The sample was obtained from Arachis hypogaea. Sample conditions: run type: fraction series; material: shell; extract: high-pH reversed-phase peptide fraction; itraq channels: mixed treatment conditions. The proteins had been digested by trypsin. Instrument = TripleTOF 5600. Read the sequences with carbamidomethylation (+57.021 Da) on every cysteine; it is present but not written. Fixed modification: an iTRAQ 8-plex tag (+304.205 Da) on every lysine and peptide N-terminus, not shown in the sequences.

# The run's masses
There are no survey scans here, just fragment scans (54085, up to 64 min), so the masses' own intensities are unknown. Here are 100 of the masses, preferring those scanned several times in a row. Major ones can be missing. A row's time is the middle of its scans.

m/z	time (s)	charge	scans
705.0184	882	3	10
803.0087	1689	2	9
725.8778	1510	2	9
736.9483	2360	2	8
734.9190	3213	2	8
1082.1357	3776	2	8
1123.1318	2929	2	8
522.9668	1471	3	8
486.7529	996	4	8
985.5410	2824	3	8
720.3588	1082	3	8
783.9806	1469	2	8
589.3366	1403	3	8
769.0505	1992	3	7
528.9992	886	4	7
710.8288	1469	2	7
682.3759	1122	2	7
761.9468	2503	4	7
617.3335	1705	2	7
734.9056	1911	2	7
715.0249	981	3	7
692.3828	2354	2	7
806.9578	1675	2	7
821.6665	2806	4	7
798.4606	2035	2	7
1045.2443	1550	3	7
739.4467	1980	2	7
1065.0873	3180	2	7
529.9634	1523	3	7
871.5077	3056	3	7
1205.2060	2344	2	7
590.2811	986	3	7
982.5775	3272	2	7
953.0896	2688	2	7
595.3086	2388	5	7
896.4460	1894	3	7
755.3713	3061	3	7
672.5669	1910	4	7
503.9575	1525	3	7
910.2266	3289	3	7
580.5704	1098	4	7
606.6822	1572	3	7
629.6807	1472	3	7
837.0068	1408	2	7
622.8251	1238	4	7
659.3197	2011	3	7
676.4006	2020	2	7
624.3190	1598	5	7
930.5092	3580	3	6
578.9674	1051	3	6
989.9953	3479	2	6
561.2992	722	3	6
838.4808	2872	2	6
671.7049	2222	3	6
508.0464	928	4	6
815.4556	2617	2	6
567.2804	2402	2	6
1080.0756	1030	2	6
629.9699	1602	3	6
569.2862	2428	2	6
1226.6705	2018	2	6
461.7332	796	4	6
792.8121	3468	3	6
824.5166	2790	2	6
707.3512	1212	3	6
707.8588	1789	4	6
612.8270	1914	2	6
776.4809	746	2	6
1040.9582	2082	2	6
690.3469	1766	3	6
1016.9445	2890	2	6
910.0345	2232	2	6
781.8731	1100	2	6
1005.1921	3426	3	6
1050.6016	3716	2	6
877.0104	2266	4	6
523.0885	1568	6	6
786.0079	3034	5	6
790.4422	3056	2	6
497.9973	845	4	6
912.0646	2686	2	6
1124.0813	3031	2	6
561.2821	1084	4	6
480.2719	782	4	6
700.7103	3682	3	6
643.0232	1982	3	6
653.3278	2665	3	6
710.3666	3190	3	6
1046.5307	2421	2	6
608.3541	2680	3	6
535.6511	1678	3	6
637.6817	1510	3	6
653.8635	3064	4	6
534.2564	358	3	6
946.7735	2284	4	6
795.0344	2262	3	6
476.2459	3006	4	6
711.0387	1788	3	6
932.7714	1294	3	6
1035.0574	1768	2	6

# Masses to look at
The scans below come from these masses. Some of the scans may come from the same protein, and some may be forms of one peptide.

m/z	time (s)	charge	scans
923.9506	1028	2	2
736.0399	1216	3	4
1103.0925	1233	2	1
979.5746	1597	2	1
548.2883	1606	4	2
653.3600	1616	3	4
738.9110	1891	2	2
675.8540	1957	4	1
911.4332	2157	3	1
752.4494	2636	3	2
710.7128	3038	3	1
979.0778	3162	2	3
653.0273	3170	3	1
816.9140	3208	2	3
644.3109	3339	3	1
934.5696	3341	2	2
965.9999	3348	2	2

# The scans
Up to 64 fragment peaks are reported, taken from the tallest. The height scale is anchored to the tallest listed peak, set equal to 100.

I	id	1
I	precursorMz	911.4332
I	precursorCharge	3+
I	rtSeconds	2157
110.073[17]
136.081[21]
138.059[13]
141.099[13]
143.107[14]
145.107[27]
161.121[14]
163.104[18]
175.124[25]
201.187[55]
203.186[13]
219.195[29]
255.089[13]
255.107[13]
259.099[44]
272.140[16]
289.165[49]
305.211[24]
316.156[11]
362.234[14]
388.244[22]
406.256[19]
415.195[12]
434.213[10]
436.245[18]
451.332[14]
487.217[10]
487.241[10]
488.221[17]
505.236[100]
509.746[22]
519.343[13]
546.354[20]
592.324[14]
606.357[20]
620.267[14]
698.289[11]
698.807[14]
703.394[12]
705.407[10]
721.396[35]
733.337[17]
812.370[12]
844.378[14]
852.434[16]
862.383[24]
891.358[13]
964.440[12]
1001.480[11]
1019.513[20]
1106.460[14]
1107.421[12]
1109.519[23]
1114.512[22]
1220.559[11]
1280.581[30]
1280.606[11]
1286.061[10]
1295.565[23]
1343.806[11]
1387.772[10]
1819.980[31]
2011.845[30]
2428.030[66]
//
Sequences that fit:
1. TLSDMQEIDDFDRELDSENR (0.99)
From: Uncharacterized protein (Ahy_A04g020623, A0A445DIB1)
Peak identities:
ion	m/z
y2-NH3	272.140
y2	289.165
whole tag	305.211
b1	406.256
y4-H2O	487.217
y4	505.236
y8²⁺	509.746
b2	519.343
y5	620.267
b4-H2O	703.394
b4	721.396
y6	733.337
y13²⁺	812.370
y7-H2O	844.378
b5	852.434
y7	862.383
y8-NH3	1001.480
b7	1109.519
b16²⁺	1114.512
y10	1280.581
y16	2011.845

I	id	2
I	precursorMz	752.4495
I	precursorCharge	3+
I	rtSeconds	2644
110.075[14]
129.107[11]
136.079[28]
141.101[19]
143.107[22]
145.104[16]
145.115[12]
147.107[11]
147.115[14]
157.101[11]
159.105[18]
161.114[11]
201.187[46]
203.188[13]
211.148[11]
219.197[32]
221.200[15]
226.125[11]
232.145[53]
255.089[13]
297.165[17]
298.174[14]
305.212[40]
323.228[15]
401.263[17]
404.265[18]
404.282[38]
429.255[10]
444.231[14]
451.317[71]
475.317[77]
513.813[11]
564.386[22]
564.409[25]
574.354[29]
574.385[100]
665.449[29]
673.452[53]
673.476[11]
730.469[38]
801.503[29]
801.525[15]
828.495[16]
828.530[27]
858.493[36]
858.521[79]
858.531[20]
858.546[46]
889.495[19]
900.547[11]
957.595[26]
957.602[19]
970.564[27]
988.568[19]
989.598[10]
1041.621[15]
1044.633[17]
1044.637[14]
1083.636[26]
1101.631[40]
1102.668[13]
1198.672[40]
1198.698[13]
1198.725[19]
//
Sequences that fit:
1. VAVVGAGVSGLAAAYTLK (0.99)
From: Protoporphyrinogen oxidase (Ahy_B06g084835, A0A444YSV7)
Peak identities:
ion	m/z
whole tag	305.212
b1	404.282
y1	451.317
b2	475.317
b3	574.385
y3	665.449
b4	673.452
b5	730.469
b6	801.503
b7	858.531
b8	957.602
y7	1041.621
b9	1044.637
b10-H2O	1083.636

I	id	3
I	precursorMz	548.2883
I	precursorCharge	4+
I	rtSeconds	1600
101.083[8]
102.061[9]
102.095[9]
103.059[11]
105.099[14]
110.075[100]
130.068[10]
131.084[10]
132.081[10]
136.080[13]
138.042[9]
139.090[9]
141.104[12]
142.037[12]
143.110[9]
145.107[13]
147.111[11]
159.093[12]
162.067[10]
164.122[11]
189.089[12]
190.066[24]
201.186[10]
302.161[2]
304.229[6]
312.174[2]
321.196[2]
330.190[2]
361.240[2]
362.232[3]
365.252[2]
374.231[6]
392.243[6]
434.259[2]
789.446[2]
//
Sequences that fit: none found

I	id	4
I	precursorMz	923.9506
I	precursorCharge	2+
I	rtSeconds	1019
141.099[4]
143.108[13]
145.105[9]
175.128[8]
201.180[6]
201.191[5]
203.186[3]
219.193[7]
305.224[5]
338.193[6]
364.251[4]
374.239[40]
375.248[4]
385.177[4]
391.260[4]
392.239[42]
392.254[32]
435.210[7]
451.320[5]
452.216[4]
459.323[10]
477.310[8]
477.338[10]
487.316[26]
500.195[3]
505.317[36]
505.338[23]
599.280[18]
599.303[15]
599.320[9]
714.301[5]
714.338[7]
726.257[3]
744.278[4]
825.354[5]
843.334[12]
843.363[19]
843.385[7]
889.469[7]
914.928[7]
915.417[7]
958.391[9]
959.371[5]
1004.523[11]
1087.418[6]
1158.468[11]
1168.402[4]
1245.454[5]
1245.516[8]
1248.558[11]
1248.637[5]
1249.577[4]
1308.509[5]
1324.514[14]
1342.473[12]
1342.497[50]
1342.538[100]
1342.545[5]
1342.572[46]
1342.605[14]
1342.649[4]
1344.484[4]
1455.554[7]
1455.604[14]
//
Sequences that fit:
1. SIPSAEDEDFNYR (0.99)
From: Photosynthesis system II assembly factor Ycf48/Hcf136-like domain-containing protein (Ahy_B03g067815, A0A445A7Z3)
Peak identities:
ion	m/z
a1	364.251
b1	392.239
a2	477.338
b2-H2O	487.316
PSAED internal	500.195
b2	505.338
y4	599.303
y6-H2O	825.354
y6	843.363
parent-H2O²⁺	914.928
parent-NH3²⁺	915.417
y7	958.391
b7	1004.523
y8	1087.418
y9	1158.468
y10	1245.516
y11	1342.545

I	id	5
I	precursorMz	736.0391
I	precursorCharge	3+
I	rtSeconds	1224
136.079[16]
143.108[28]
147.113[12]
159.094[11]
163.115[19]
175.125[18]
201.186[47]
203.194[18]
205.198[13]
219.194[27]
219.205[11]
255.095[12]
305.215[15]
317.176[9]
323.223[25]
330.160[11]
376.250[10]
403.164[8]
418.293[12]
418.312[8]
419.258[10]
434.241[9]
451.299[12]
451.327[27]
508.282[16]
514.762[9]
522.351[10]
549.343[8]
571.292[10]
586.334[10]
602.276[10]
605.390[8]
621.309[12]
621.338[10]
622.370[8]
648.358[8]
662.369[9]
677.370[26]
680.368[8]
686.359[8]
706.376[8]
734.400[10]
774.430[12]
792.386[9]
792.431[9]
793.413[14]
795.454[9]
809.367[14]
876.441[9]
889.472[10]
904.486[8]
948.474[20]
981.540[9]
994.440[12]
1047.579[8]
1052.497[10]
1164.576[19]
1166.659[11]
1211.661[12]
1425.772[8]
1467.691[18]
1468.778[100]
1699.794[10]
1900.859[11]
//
Sequences that fit:
1. FEYDFMRDTM[+15.9949]VK (0.20)
2. DSNIVDVN[+0.9840]SYDDLK (0.10)
3. DSNIVDVNSYDDLK isolated at M+1 (0.05)
Peak identities (best match):
ion	m/z
whole tag	305.215

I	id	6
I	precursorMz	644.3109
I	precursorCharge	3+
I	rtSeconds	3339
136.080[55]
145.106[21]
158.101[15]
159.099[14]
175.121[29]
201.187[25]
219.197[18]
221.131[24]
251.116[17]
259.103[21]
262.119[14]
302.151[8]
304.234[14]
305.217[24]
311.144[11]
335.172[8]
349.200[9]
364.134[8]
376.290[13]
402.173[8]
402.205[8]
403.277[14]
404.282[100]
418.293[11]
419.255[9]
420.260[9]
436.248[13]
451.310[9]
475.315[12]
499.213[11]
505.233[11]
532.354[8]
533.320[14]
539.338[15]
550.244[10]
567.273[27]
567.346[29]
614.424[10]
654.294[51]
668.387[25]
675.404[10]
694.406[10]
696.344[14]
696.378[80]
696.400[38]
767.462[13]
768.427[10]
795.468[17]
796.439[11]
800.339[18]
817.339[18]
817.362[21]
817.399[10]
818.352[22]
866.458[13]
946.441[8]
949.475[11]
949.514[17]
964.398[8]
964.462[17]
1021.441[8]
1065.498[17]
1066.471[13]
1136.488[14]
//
Sequences that fit:
1. VYEVATFYSMFNR (0.99)
From: Large ribosomal subunit protein uL30 N-terminal eukaryotes domain-containing protein (Ahy_A08g038701, A0A445BU40)
Peak identities:
ion	m/z
y1	175.121
a1	376.290
b1	404.282
y4-NH3	550.244
y4	567.273
b2	567.346
y5	654.294
a3	668.387
b3	696.378
a4	767.462
b4	795.468
y6-NH3	800.339
y6	817.362
y7-H2O	946.441
b6-H2O	949.514
y8	1065.498

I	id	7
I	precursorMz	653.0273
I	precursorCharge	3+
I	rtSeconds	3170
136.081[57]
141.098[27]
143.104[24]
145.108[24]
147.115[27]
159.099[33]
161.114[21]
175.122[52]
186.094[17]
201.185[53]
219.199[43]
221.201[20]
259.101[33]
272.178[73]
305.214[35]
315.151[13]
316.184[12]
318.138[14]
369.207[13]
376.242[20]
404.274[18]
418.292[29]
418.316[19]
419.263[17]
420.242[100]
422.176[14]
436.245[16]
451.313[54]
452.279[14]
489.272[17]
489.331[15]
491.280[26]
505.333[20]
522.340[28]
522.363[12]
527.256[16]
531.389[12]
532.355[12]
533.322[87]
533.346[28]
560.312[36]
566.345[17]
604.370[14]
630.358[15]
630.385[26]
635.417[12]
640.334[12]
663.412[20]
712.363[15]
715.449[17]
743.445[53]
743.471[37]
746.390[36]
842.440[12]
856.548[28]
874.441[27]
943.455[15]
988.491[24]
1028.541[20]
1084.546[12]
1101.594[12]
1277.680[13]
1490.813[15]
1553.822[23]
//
Sequences that fit:
1. DLPLLINQWANVTR (0.99)
From: proline--tRNA ligase (Ahy_A07g032442, A0A445C6W4)
Peak identities:
ion	m/z
y1	175.122
whole tag	305.214
b1	420.242
y4	489.272
a2	505.333
b2	533.322
y5	560.312
b3	630.385
b4	743.471
y6	746.390
b5	856.548
y7	874.441
y8	988.491
y9-NH3	1084.546
y9	1101.594

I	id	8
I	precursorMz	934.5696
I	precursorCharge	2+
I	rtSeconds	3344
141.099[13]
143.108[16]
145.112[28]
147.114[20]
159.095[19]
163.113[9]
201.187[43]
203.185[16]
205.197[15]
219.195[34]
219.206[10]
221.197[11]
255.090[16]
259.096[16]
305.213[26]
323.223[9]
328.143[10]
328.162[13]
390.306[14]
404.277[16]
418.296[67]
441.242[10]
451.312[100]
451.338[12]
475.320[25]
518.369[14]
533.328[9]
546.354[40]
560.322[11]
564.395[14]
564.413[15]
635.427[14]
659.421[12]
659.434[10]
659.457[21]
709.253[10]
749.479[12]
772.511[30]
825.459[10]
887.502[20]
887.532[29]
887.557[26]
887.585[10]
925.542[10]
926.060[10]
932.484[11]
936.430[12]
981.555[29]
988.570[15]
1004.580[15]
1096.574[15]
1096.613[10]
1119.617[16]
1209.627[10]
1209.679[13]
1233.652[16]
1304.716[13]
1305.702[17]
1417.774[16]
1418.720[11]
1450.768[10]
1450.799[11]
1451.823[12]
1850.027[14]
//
Sequences that fit:
1. LGALLDTMNALK (0.99)
From: ACT domain-containing protein ACR (Ahy_B09g094624, A0A444XBR5)
Peak identities:
ion	m/z
whole tag	305.213
a1	390.306
b1	418.296
y1	451.312
b2	475.320
a3	518.369
b3	546.354
y2	564.395
y3	635.427
b4	659.434
y4	749.479
b5	772.511
b6	887.557
parent-H2O²⁺	925.542
parent-NH3²⁺	926.060
y6	981.555
y7	1096.613
b8	1119.617
y8	1209.679
b9	1233.652
b10	1304.716
b11	1417.774
y11	1450.799

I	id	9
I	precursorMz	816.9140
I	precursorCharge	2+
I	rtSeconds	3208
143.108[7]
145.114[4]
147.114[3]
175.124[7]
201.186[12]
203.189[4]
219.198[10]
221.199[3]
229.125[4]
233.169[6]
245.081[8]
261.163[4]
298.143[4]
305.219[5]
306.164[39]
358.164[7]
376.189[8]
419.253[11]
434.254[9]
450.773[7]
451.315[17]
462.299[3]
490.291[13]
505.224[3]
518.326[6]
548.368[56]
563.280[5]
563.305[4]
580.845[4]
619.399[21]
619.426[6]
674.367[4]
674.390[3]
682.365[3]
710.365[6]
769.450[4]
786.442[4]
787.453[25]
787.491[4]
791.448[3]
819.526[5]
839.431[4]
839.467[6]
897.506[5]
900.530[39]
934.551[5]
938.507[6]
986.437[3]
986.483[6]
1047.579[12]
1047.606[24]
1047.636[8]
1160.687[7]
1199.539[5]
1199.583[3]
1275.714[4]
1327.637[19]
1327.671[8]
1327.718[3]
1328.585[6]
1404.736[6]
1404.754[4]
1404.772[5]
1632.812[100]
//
Sequences that fit:
1. EEFFELLDMR (0.90)
From: Fungal lipase-type domain-containing protein (Ahy_A06g026395, A0A445CKC6)
Peak identities:
ion	m/z
y2	306.164
b1	434.254
b2	563.305
a3	682.365
b3	710.365
b4-H2O	839.431
b5	986.483
y9	1199.583
b8	1327.671
Probable co-eluting peptide: NAPSIIFIDEIDSIAPK [z=3] - y5 819.526, y6 934.551, y7 1047.636, b10 1404.772

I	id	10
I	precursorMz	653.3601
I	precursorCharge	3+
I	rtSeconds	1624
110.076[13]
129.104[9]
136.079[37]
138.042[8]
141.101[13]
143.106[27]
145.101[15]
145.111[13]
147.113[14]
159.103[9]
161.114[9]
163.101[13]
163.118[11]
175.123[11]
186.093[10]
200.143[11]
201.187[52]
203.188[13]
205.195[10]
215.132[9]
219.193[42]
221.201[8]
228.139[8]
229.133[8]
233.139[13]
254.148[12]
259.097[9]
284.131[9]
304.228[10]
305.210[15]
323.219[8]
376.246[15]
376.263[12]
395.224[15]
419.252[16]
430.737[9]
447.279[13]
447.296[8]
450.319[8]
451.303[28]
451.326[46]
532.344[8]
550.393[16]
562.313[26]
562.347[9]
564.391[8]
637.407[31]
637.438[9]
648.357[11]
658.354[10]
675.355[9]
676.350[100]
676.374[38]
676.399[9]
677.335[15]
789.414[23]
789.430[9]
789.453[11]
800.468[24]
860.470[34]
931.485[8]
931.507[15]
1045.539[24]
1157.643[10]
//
Sequences that fit:
1. AADNIAANLYSVK (0.99)
From: Photosynthesis system II assembly factor Ycf48/Hcf136-like domain-containing protein (Ahy_B03g067815, A0A445A7Z3)
Peak identities:
ion	m/z
whole tag	305.210
b1	376.246
b2	447.279
y1	451.326
y2	550.393
b3	562.313
y3	637.407
a4	648.357
b4-H2O	658.354
b4	676.350
b5	789.430
y4	800.468
b6	860.470
b7	931.507
b8	1045.539

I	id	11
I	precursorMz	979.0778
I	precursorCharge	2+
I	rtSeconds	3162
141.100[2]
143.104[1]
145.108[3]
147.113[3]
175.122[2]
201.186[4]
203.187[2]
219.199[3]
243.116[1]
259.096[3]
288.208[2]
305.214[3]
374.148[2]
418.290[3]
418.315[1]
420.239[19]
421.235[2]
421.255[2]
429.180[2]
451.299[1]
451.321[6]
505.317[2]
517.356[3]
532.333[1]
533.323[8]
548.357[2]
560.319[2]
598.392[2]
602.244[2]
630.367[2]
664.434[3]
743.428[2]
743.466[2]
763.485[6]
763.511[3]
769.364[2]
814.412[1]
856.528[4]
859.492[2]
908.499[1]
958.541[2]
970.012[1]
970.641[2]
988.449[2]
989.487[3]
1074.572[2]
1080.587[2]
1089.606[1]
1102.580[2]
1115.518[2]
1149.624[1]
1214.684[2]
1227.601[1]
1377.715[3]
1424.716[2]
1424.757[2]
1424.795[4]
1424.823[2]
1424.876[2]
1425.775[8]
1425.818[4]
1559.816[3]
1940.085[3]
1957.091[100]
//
Same neutral mass as scan 7, at another charge and at about the same time. Recurring here: that scan's b1, b2, b4, b5, y1 and y5.
Sequences that fit:
1. DLPLLINQWANVTR (0.99)
From: proline--tRNA ligase (Ahy_A07g032442, A0A445C6W4)
Peak identities:
ion	m/z
y1	175.122
whole tag	305.214
b1	420.239
b2	533.323
y5	560.319
b3	630.367
b4	743.466
b5	856.528
y10	1214.684
y12	1424.795

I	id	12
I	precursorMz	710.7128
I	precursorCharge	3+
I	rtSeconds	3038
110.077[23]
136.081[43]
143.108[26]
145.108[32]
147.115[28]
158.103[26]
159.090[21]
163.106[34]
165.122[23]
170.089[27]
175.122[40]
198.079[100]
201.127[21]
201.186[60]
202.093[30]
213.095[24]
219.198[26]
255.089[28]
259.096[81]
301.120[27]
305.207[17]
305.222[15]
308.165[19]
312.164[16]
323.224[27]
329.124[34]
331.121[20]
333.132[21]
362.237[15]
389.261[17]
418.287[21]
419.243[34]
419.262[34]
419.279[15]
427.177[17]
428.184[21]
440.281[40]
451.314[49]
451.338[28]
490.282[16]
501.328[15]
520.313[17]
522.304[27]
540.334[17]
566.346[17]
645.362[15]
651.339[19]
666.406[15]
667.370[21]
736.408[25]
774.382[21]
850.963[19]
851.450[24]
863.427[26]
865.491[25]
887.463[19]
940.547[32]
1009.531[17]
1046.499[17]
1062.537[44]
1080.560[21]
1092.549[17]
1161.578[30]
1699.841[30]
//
Sequences that fit:
1. LTFAQNAAASSIFDTLR (0.90)
From: Protein VACUOLELESS1 (Ahy_B10g101447, A0A444WZQ0)
Peak identities:
ion	m/z
y1	175.122
whole tag	305.207
b1	418.287
b2-H2O	501.328
y5	651.339
b3	666.406
y7	851.450
b5	865.491
y9	1009.531
y10-H2O	1062.537
y10	1080.560

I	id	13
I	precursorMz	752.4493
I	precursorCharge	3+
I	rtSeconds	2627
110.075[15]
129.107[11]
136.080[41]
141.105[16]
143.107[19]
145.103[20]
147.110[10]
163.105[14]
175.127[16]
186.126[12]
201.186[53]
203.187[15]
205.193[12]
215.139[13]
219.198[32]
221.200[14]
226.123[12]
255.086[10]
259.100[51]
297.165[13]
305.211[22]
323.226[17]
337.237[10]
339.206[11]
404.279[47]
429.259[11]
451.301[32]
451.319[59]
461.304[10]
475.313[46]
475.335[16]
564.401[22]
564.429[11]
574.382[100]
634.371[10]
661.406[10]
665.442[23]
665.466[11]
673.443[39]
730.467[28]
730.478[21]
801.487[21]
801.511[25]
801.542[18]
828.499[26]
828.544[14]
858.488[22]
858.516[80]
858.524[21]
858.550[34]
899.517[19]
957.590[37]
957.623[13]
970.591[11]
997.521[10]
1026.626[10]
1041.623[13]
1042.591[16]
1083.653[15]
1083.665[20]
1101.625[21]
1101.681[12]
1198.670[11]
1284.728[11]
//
Same precursor as scan 2 and at about the same time. Recurring here: that scan's b4, b5, b6, b7, b8, y1, y3 and y7.
Sequences that fit:
1. VAVVGAGVSGLAAAYTLK (0.99)
From: Protoporphyrinogen oxidase (Ahy_B06g084835, A0A444YSV7)
Peak identities:
ion	m/z
whole tag	305.211
b1	404.279
y1	451.319
b2	475.313
y2	564.401
b3	574.382
y3	665.442
b4	673.443
b5	730.478
b6	801.511
y4	828.499
b7	858.524
b8	957.590
y6	970.591
b9-H2O	1026.626
y7	1041.623
b10-H2O	1083.653

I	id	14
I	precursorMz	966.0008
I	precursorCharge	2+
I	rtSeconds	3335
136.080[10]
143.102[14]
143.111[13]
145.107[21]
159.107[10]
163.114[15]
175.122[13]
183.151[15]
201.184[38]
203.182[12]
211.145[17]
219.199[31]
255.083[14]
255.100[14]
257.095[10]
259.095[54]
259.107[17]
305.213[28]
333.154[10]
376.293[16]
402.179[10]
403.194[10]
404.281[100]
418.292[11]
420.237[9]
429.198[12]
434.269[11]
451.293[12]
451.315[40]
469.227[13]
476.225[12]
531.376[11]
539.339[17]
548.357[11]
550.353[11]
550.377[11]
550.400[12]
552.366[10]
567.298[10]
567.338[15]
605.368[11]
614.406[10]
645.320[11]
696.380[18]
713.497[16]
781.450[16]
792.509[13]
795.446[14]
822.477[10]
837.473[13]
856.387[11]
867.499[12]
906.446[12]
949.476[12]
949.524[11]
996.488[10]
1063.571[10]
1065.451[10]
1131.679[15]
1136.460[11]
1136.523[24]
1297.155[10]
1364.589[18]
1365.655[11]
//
The same neutral mass as scan 6, in a different charge state and at about the same time. The peaks in common include that scan's b1, b2, b3 and y1.
Sequences that fit:
1. VYEVATFYSMFNR (0.90)
From: Large ribosomal subunit protein uL30 N-terminal eukaryotes domain-containing protein (Ahy_A08g038701, A0A445BU40)
Peak identities:
ion	m/z
y1	175.122
whole tag	305.213
a1	376.293
b1	404.281
a2	539.339
b2	567.338
b3	696.380
b4	795.446
b6-H2O	949.524
y9	1136.523

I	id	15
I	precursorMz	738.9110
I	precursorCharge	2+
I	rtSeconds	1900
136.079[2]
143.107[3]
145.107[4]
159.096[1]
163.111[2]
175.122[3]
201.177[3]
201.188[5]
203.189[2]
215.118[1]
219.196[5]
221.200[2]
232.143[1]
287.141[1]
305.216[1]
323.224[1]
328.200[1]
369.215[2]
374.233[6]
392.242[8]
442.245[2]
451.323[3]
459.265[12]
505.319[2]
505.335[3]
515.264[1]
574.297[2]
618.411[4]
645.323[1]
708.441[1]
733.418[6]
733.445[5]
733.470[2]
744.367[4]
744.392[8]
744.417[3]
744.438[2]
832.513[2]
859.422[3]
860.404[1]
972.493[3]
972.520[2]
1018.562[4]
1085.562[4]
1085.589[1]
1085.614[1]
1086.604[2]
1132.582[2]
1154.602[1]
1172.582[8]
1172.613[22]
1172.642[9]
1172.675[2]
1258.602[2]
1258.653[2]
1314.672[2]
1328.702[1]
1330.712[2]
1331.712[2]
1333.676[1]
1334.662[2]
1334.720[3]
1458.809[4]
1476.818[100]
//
Sequences that fit:
1. SLLDVADNLGR (0.99)
From: GrpE protein homolog (Ahy_A07g031245, A0A445C3C5)
Peak identities:
ion	m/z
y1	175.122
y2-NH3	215.118
y2	232.143
y3-NH3	328.200
b1	392.242
y4-NH3	442.245
y4	459.265
b2	505.335
y5	574.297
b3	618.411
y6	645.323
b4	733.445
y7	744.392
b5	832.513
y8	859.422
y9	972.520
b7	1018.562
y10	1085.589
parent	1476.818

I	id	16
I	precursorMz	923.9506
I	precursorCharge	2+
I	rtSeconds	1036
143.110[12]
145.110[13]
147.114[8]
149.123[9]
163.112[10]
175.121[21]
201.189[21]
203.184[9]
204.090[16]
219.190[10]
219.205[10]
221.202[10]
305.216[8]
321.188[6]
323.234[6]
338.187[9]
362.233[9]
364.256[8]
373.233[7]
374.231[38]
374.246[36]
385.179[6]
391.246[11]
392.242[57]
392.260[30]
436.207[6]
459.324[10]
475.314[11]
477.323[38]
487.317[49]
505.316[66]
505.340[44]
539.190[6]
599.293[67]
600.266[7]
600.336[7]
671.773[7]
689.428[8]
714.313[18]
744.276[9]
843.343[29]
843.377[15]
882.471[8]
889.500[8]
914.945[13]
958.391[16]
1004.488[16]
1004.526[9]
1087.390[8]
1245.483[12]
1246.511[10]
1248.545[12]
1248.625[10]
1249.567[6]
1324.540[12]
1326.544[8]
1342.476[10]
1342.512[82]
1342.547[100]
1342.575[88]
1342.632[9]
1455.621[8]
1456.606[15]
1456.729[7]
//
The same precursor as scan 4 and at about the same time. The peaks in common include scan 4's b1, b7, y4, y6, y7 and y11.
Sequences that fit:
1. SIPSAEDEDFNYR (0.99)
From: Photosynthesis system II assembly factor Ycf48/Hcf136-like domain-containing protein (Ahy_B03g067815, A0A445A7Z3)
Peak identities:
ion	m/z
y1	175.121
y2	338.187
a1	364.256
b1	392.242
b2-H2O	487.317
y4	599.293
y11²⁺	671.773
y5	714.313
y6	843.377
b6	889.500
parent-H2O²⁺	914.945
y7	958.391
b7	1004.526
y10	1245.483
y11-H2O	1324.540
y11	1342.547
y12	1455.621

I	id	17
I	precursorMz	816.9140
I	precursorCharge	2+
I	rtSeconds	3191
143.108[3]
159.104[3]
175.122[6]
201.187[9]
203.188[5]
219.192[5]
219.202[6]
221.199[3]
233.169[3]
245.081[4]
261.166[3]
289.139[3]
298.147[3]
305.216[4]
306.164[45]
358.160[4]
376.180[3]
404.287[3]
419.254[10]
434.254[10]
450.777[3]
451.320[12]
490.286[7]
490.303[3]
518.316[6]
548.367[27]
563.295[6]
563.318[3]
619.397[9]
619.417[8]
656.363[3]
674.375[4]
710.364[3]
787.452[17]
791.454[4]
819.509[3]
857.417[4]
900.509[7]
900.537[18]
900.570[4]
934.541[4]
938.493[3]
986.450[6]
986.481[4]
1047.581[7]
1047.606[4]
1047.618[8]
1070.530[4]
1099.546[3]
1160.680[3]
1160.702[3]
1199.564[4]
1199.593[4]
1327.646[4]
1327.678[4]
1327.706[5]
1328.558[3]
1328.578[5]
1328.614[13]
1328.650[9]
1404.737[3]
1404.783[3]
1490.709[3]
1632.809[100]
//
Same precursor as scan 9 and at about the same time. Recurring here: that scan's b1, b2, b3, b5, b8, y2 and y9.
Sequences that fit:
1. EEFFELLDMR (0.99)
From: Fungal lipase-type domain-containing protein (Ahy_A06g026395, A0A445CKC6)
Peak identities:
ion	m/z
y1	175.122
y2	306.164
b1	434.254
b2	563.295
b3	710.364
b5	986.481
y8	1070.530
b6	1099.546
y9	1199.564
b8	1327.678
Probable co-eluting peptide: NAPSIIFIDEIDSIAPK [z=3] - y1 451.320, y2 548.367, b4 674.375, b6 900.537, b7 1047.606, b8 1160.702, y10 1404.783

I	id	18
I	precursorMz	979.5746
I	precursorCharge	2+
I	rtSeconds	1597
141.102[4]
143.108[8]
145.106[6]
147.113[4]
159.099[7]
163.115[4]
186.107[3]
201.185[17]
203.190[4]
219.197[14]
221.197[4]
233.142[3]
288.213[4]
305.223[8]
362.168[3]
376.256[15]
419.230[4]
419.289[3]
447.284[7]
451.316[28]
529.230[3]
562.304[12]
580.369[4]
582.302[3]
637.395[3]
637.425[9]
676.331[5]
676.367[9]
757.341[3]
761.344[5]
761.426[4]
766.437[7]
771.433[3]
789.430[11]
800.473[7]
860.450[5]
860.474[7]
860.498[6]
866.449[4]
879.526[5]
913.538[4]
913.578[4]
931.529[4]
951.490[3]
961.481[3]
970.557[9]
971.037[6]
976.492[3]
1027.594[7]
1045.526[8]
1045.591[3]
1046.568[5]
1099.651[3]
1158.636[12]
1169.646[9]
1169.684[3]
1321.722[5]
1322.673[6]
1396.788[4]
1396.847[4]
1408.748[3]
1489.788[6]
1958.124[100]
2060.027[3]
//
The same neutral mass as scan 10, at another charge and at about the same time. Shared peaks include scan 10's b1, b2, b3, b5, b6, y1 and y4.
Sequences that fit:
1. AADNIAANLYSVK (0.99)
From: Photosynthesis system II assembly factor Ycf48/Hcf136-like domain-containing protein (Ahy_B03g067815, A0A445A7Z3)
Peak identities:
ion	m/z
b1	376.256
a2	419.289
b2	447.284
y1	451.316
b3	562.304
y3	637.425
b4	676.367
b5-H2O	771.433
b5	789.430
y4	800.473
b6	860.474
y5	913.578
b7	931.529
parent-H2O²⁺	970.557
parent-NH3²⁺	971.037
y6	1027.594
b9	1158.636
y8	1169.684
b10	1321.722
y10	1396.788
b11	1408.748
b12-H2O	1489.788

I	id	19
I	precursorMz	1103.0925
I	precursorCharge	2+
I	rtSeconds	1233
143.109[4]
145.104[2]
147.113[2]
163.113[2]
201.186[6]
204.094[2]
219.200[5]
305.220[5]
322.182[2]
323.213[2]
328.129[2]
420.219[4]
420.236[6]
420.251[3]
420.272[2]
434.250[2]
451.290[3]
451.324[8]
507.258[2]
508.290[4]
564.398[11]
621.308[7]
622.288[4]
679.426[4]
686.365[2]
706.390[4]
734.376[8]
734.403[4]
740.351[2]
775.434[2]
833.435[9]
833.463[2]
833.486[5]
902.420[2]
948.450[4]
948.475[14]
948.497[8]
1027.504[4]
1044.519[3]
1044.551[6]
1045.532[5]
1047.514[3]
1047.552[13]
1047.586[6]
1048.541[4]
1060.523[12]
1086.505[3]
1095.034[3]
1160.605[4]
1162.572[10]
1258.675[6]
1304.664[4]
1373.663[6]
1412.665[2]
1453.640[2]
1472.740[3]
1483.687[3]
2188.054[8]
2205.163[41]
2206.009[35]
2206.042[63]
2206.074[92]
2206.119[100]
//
Sequences that fit:
1. DSNIVDVNSYDDLK (0.90)
From: proline--tRNA ligase (Ahy_A07g032442, A0A445C6W4)
Peak identities:
ion	m/z
b1	420.236
y1	451.324
y2	564.398
b3	621.308
y3	679.426
b4	734.403
b5	833.463
b6	948.497
y6-NH3	1027.504
y6	1044.551
b7	1047.552

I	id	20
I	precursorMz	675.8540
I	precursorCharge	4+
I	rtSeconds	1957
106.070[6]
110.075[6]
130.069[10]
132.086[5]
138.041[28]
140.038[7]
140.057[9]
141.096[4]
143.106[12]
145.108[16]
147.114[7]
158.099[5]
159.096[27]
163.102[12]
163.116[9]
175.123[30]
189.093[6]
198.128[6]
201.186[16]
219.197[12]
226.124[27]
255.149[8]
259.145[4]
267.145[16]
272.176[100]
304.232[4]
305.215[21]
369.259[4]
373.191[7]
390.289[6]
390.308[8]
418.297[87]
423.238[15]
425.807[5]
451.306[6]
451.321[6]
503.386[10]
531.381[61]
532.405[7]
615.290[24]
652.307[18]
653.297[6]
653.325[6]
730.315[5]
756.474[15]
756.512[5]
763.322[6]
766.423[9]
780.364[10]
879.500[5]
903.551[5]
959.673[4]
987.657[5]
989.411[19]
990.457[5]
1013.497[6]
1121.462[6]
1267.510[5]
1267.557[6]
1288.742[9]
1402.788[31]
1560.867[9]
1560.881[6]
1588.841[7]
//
Sequences that fit:
1. KLHGEDNWVGLLDPMDPR (0.99)
From: Fungal lipase-type domain-containing protein (Ahy_A06g026395, A0A445CKC6)
Peak identities:
ion	m/z
y2-NH3	255.149
y2	272.176
b1²⁺	369.259
b2²⁺	425.807
y5	615.290
y6	730.315
a3	959.673
b3	987.657
y9	1013.497
b6	1288.742
b7	1402.788
a8	1560.867
b8	1588.841

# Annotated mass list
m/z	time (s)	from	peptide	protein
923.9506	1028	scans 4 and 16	SIPSAEDEDFNYR	Photosynthesis system II assembly factor Ycf48/Hcf136-like domain-containing protein (A0A445A7Z3)
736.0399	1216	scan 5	FEYDFMRDTM[+15.9949]VK (only a guess)	-
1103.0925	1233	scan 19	DSNIVDVNSYDDLK	proline--tRNA ligase (A0A445C6W4)
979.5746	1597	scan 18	AADNIAANLYSVK	Photosynthesis system II assembly factor Ycf48/Hcf136-like domain-containing protein (A0A445A7Z3)
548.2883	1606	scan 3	unknown	-
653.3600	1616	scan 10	AADNIAANLYSVK	Photosynthesis system II assembly factor Ycf48/Hcf136-like domain-containing protein (A0A445A7Z3)
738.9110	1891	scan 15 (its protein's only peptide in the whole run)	SLLDVADNLGR	GrpE protein homolog (A0A445C3C5) (rests on one peptide)
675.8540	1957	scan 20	KLHGEDNWVGLLDPMDPR	Fungal lipase-type domain-containing protein (A0A445CKC6)
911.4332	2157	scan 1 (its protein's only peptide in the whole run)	TLSDMQEIDDFDRELDSENR	Uncharacterized protein (A0A445DIB1) (rests on one peptide)
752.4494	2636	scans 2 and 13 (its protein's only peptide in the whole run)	VAVVGAGVSGLAAAYTLK	Protoporphyrinogen oxidase (A0A444YSV7) (rests on one peptide)
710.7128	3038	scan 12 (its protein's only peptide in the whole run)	LTFAQNAAASSIFDTLR	Protein VACUOLELESS1 (A0A444WZQ0) (rests on one peptide)
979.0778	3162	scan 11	DLPLLINQWANVTR	proline--tRNA ligase (A0A445C6W4)
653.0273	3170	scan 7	DLPLLINQWANVTR	proline--tRNA ligase (A0A445C6W4)
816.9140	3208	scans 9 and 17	EEFFELLDMR	Fungal lipase-type domain-containing protein (A0A445CKC6)
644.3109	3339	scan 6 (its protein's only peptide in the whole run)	VYEVATFYSMFNR	Large ribosomal subunit protein uL30 N-terminal eukaryotes domain-containing protein (A0A445BU40) (rests on one peptide)
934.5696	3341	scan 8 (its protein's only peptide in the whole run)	LGALLDTMNALK	ACT domain-containing protein ACR (A0A444XBR5) (rests on one peptide)
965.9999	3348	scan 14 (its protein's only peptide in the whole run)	VYEVATFYSMFNR	Large ribosomal subunit protein uL30 N-terminal eukaryotes domain-containing protein (A0A445BU40) (rests on one peptide)

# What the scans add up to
- Scans 4, 10, 16 and 18: 2 peptides of Photosynthesis system II assembly factor Ycf48/Hcf136-like domain-containing protein (Ahy_B03g067815, A0A445A7Z3). These scans cover residues 147-159 and 383-395 of its 416 residues.
- Scans 7, 11 and 19: 2 peptides of proline--tRNA ligase (Ahy_A07g032442, A0A445C6W4). These scans cover residues 192-205 and 472-485 of its 547 residues.
- Scans 9, 17 and 20: 2 peptides of Fungal lipase-type domain-containing protein (Ahy_A06g026395, A0A445CKC6). These scans cover residues 89-106 and 142-151 of its 505 residues.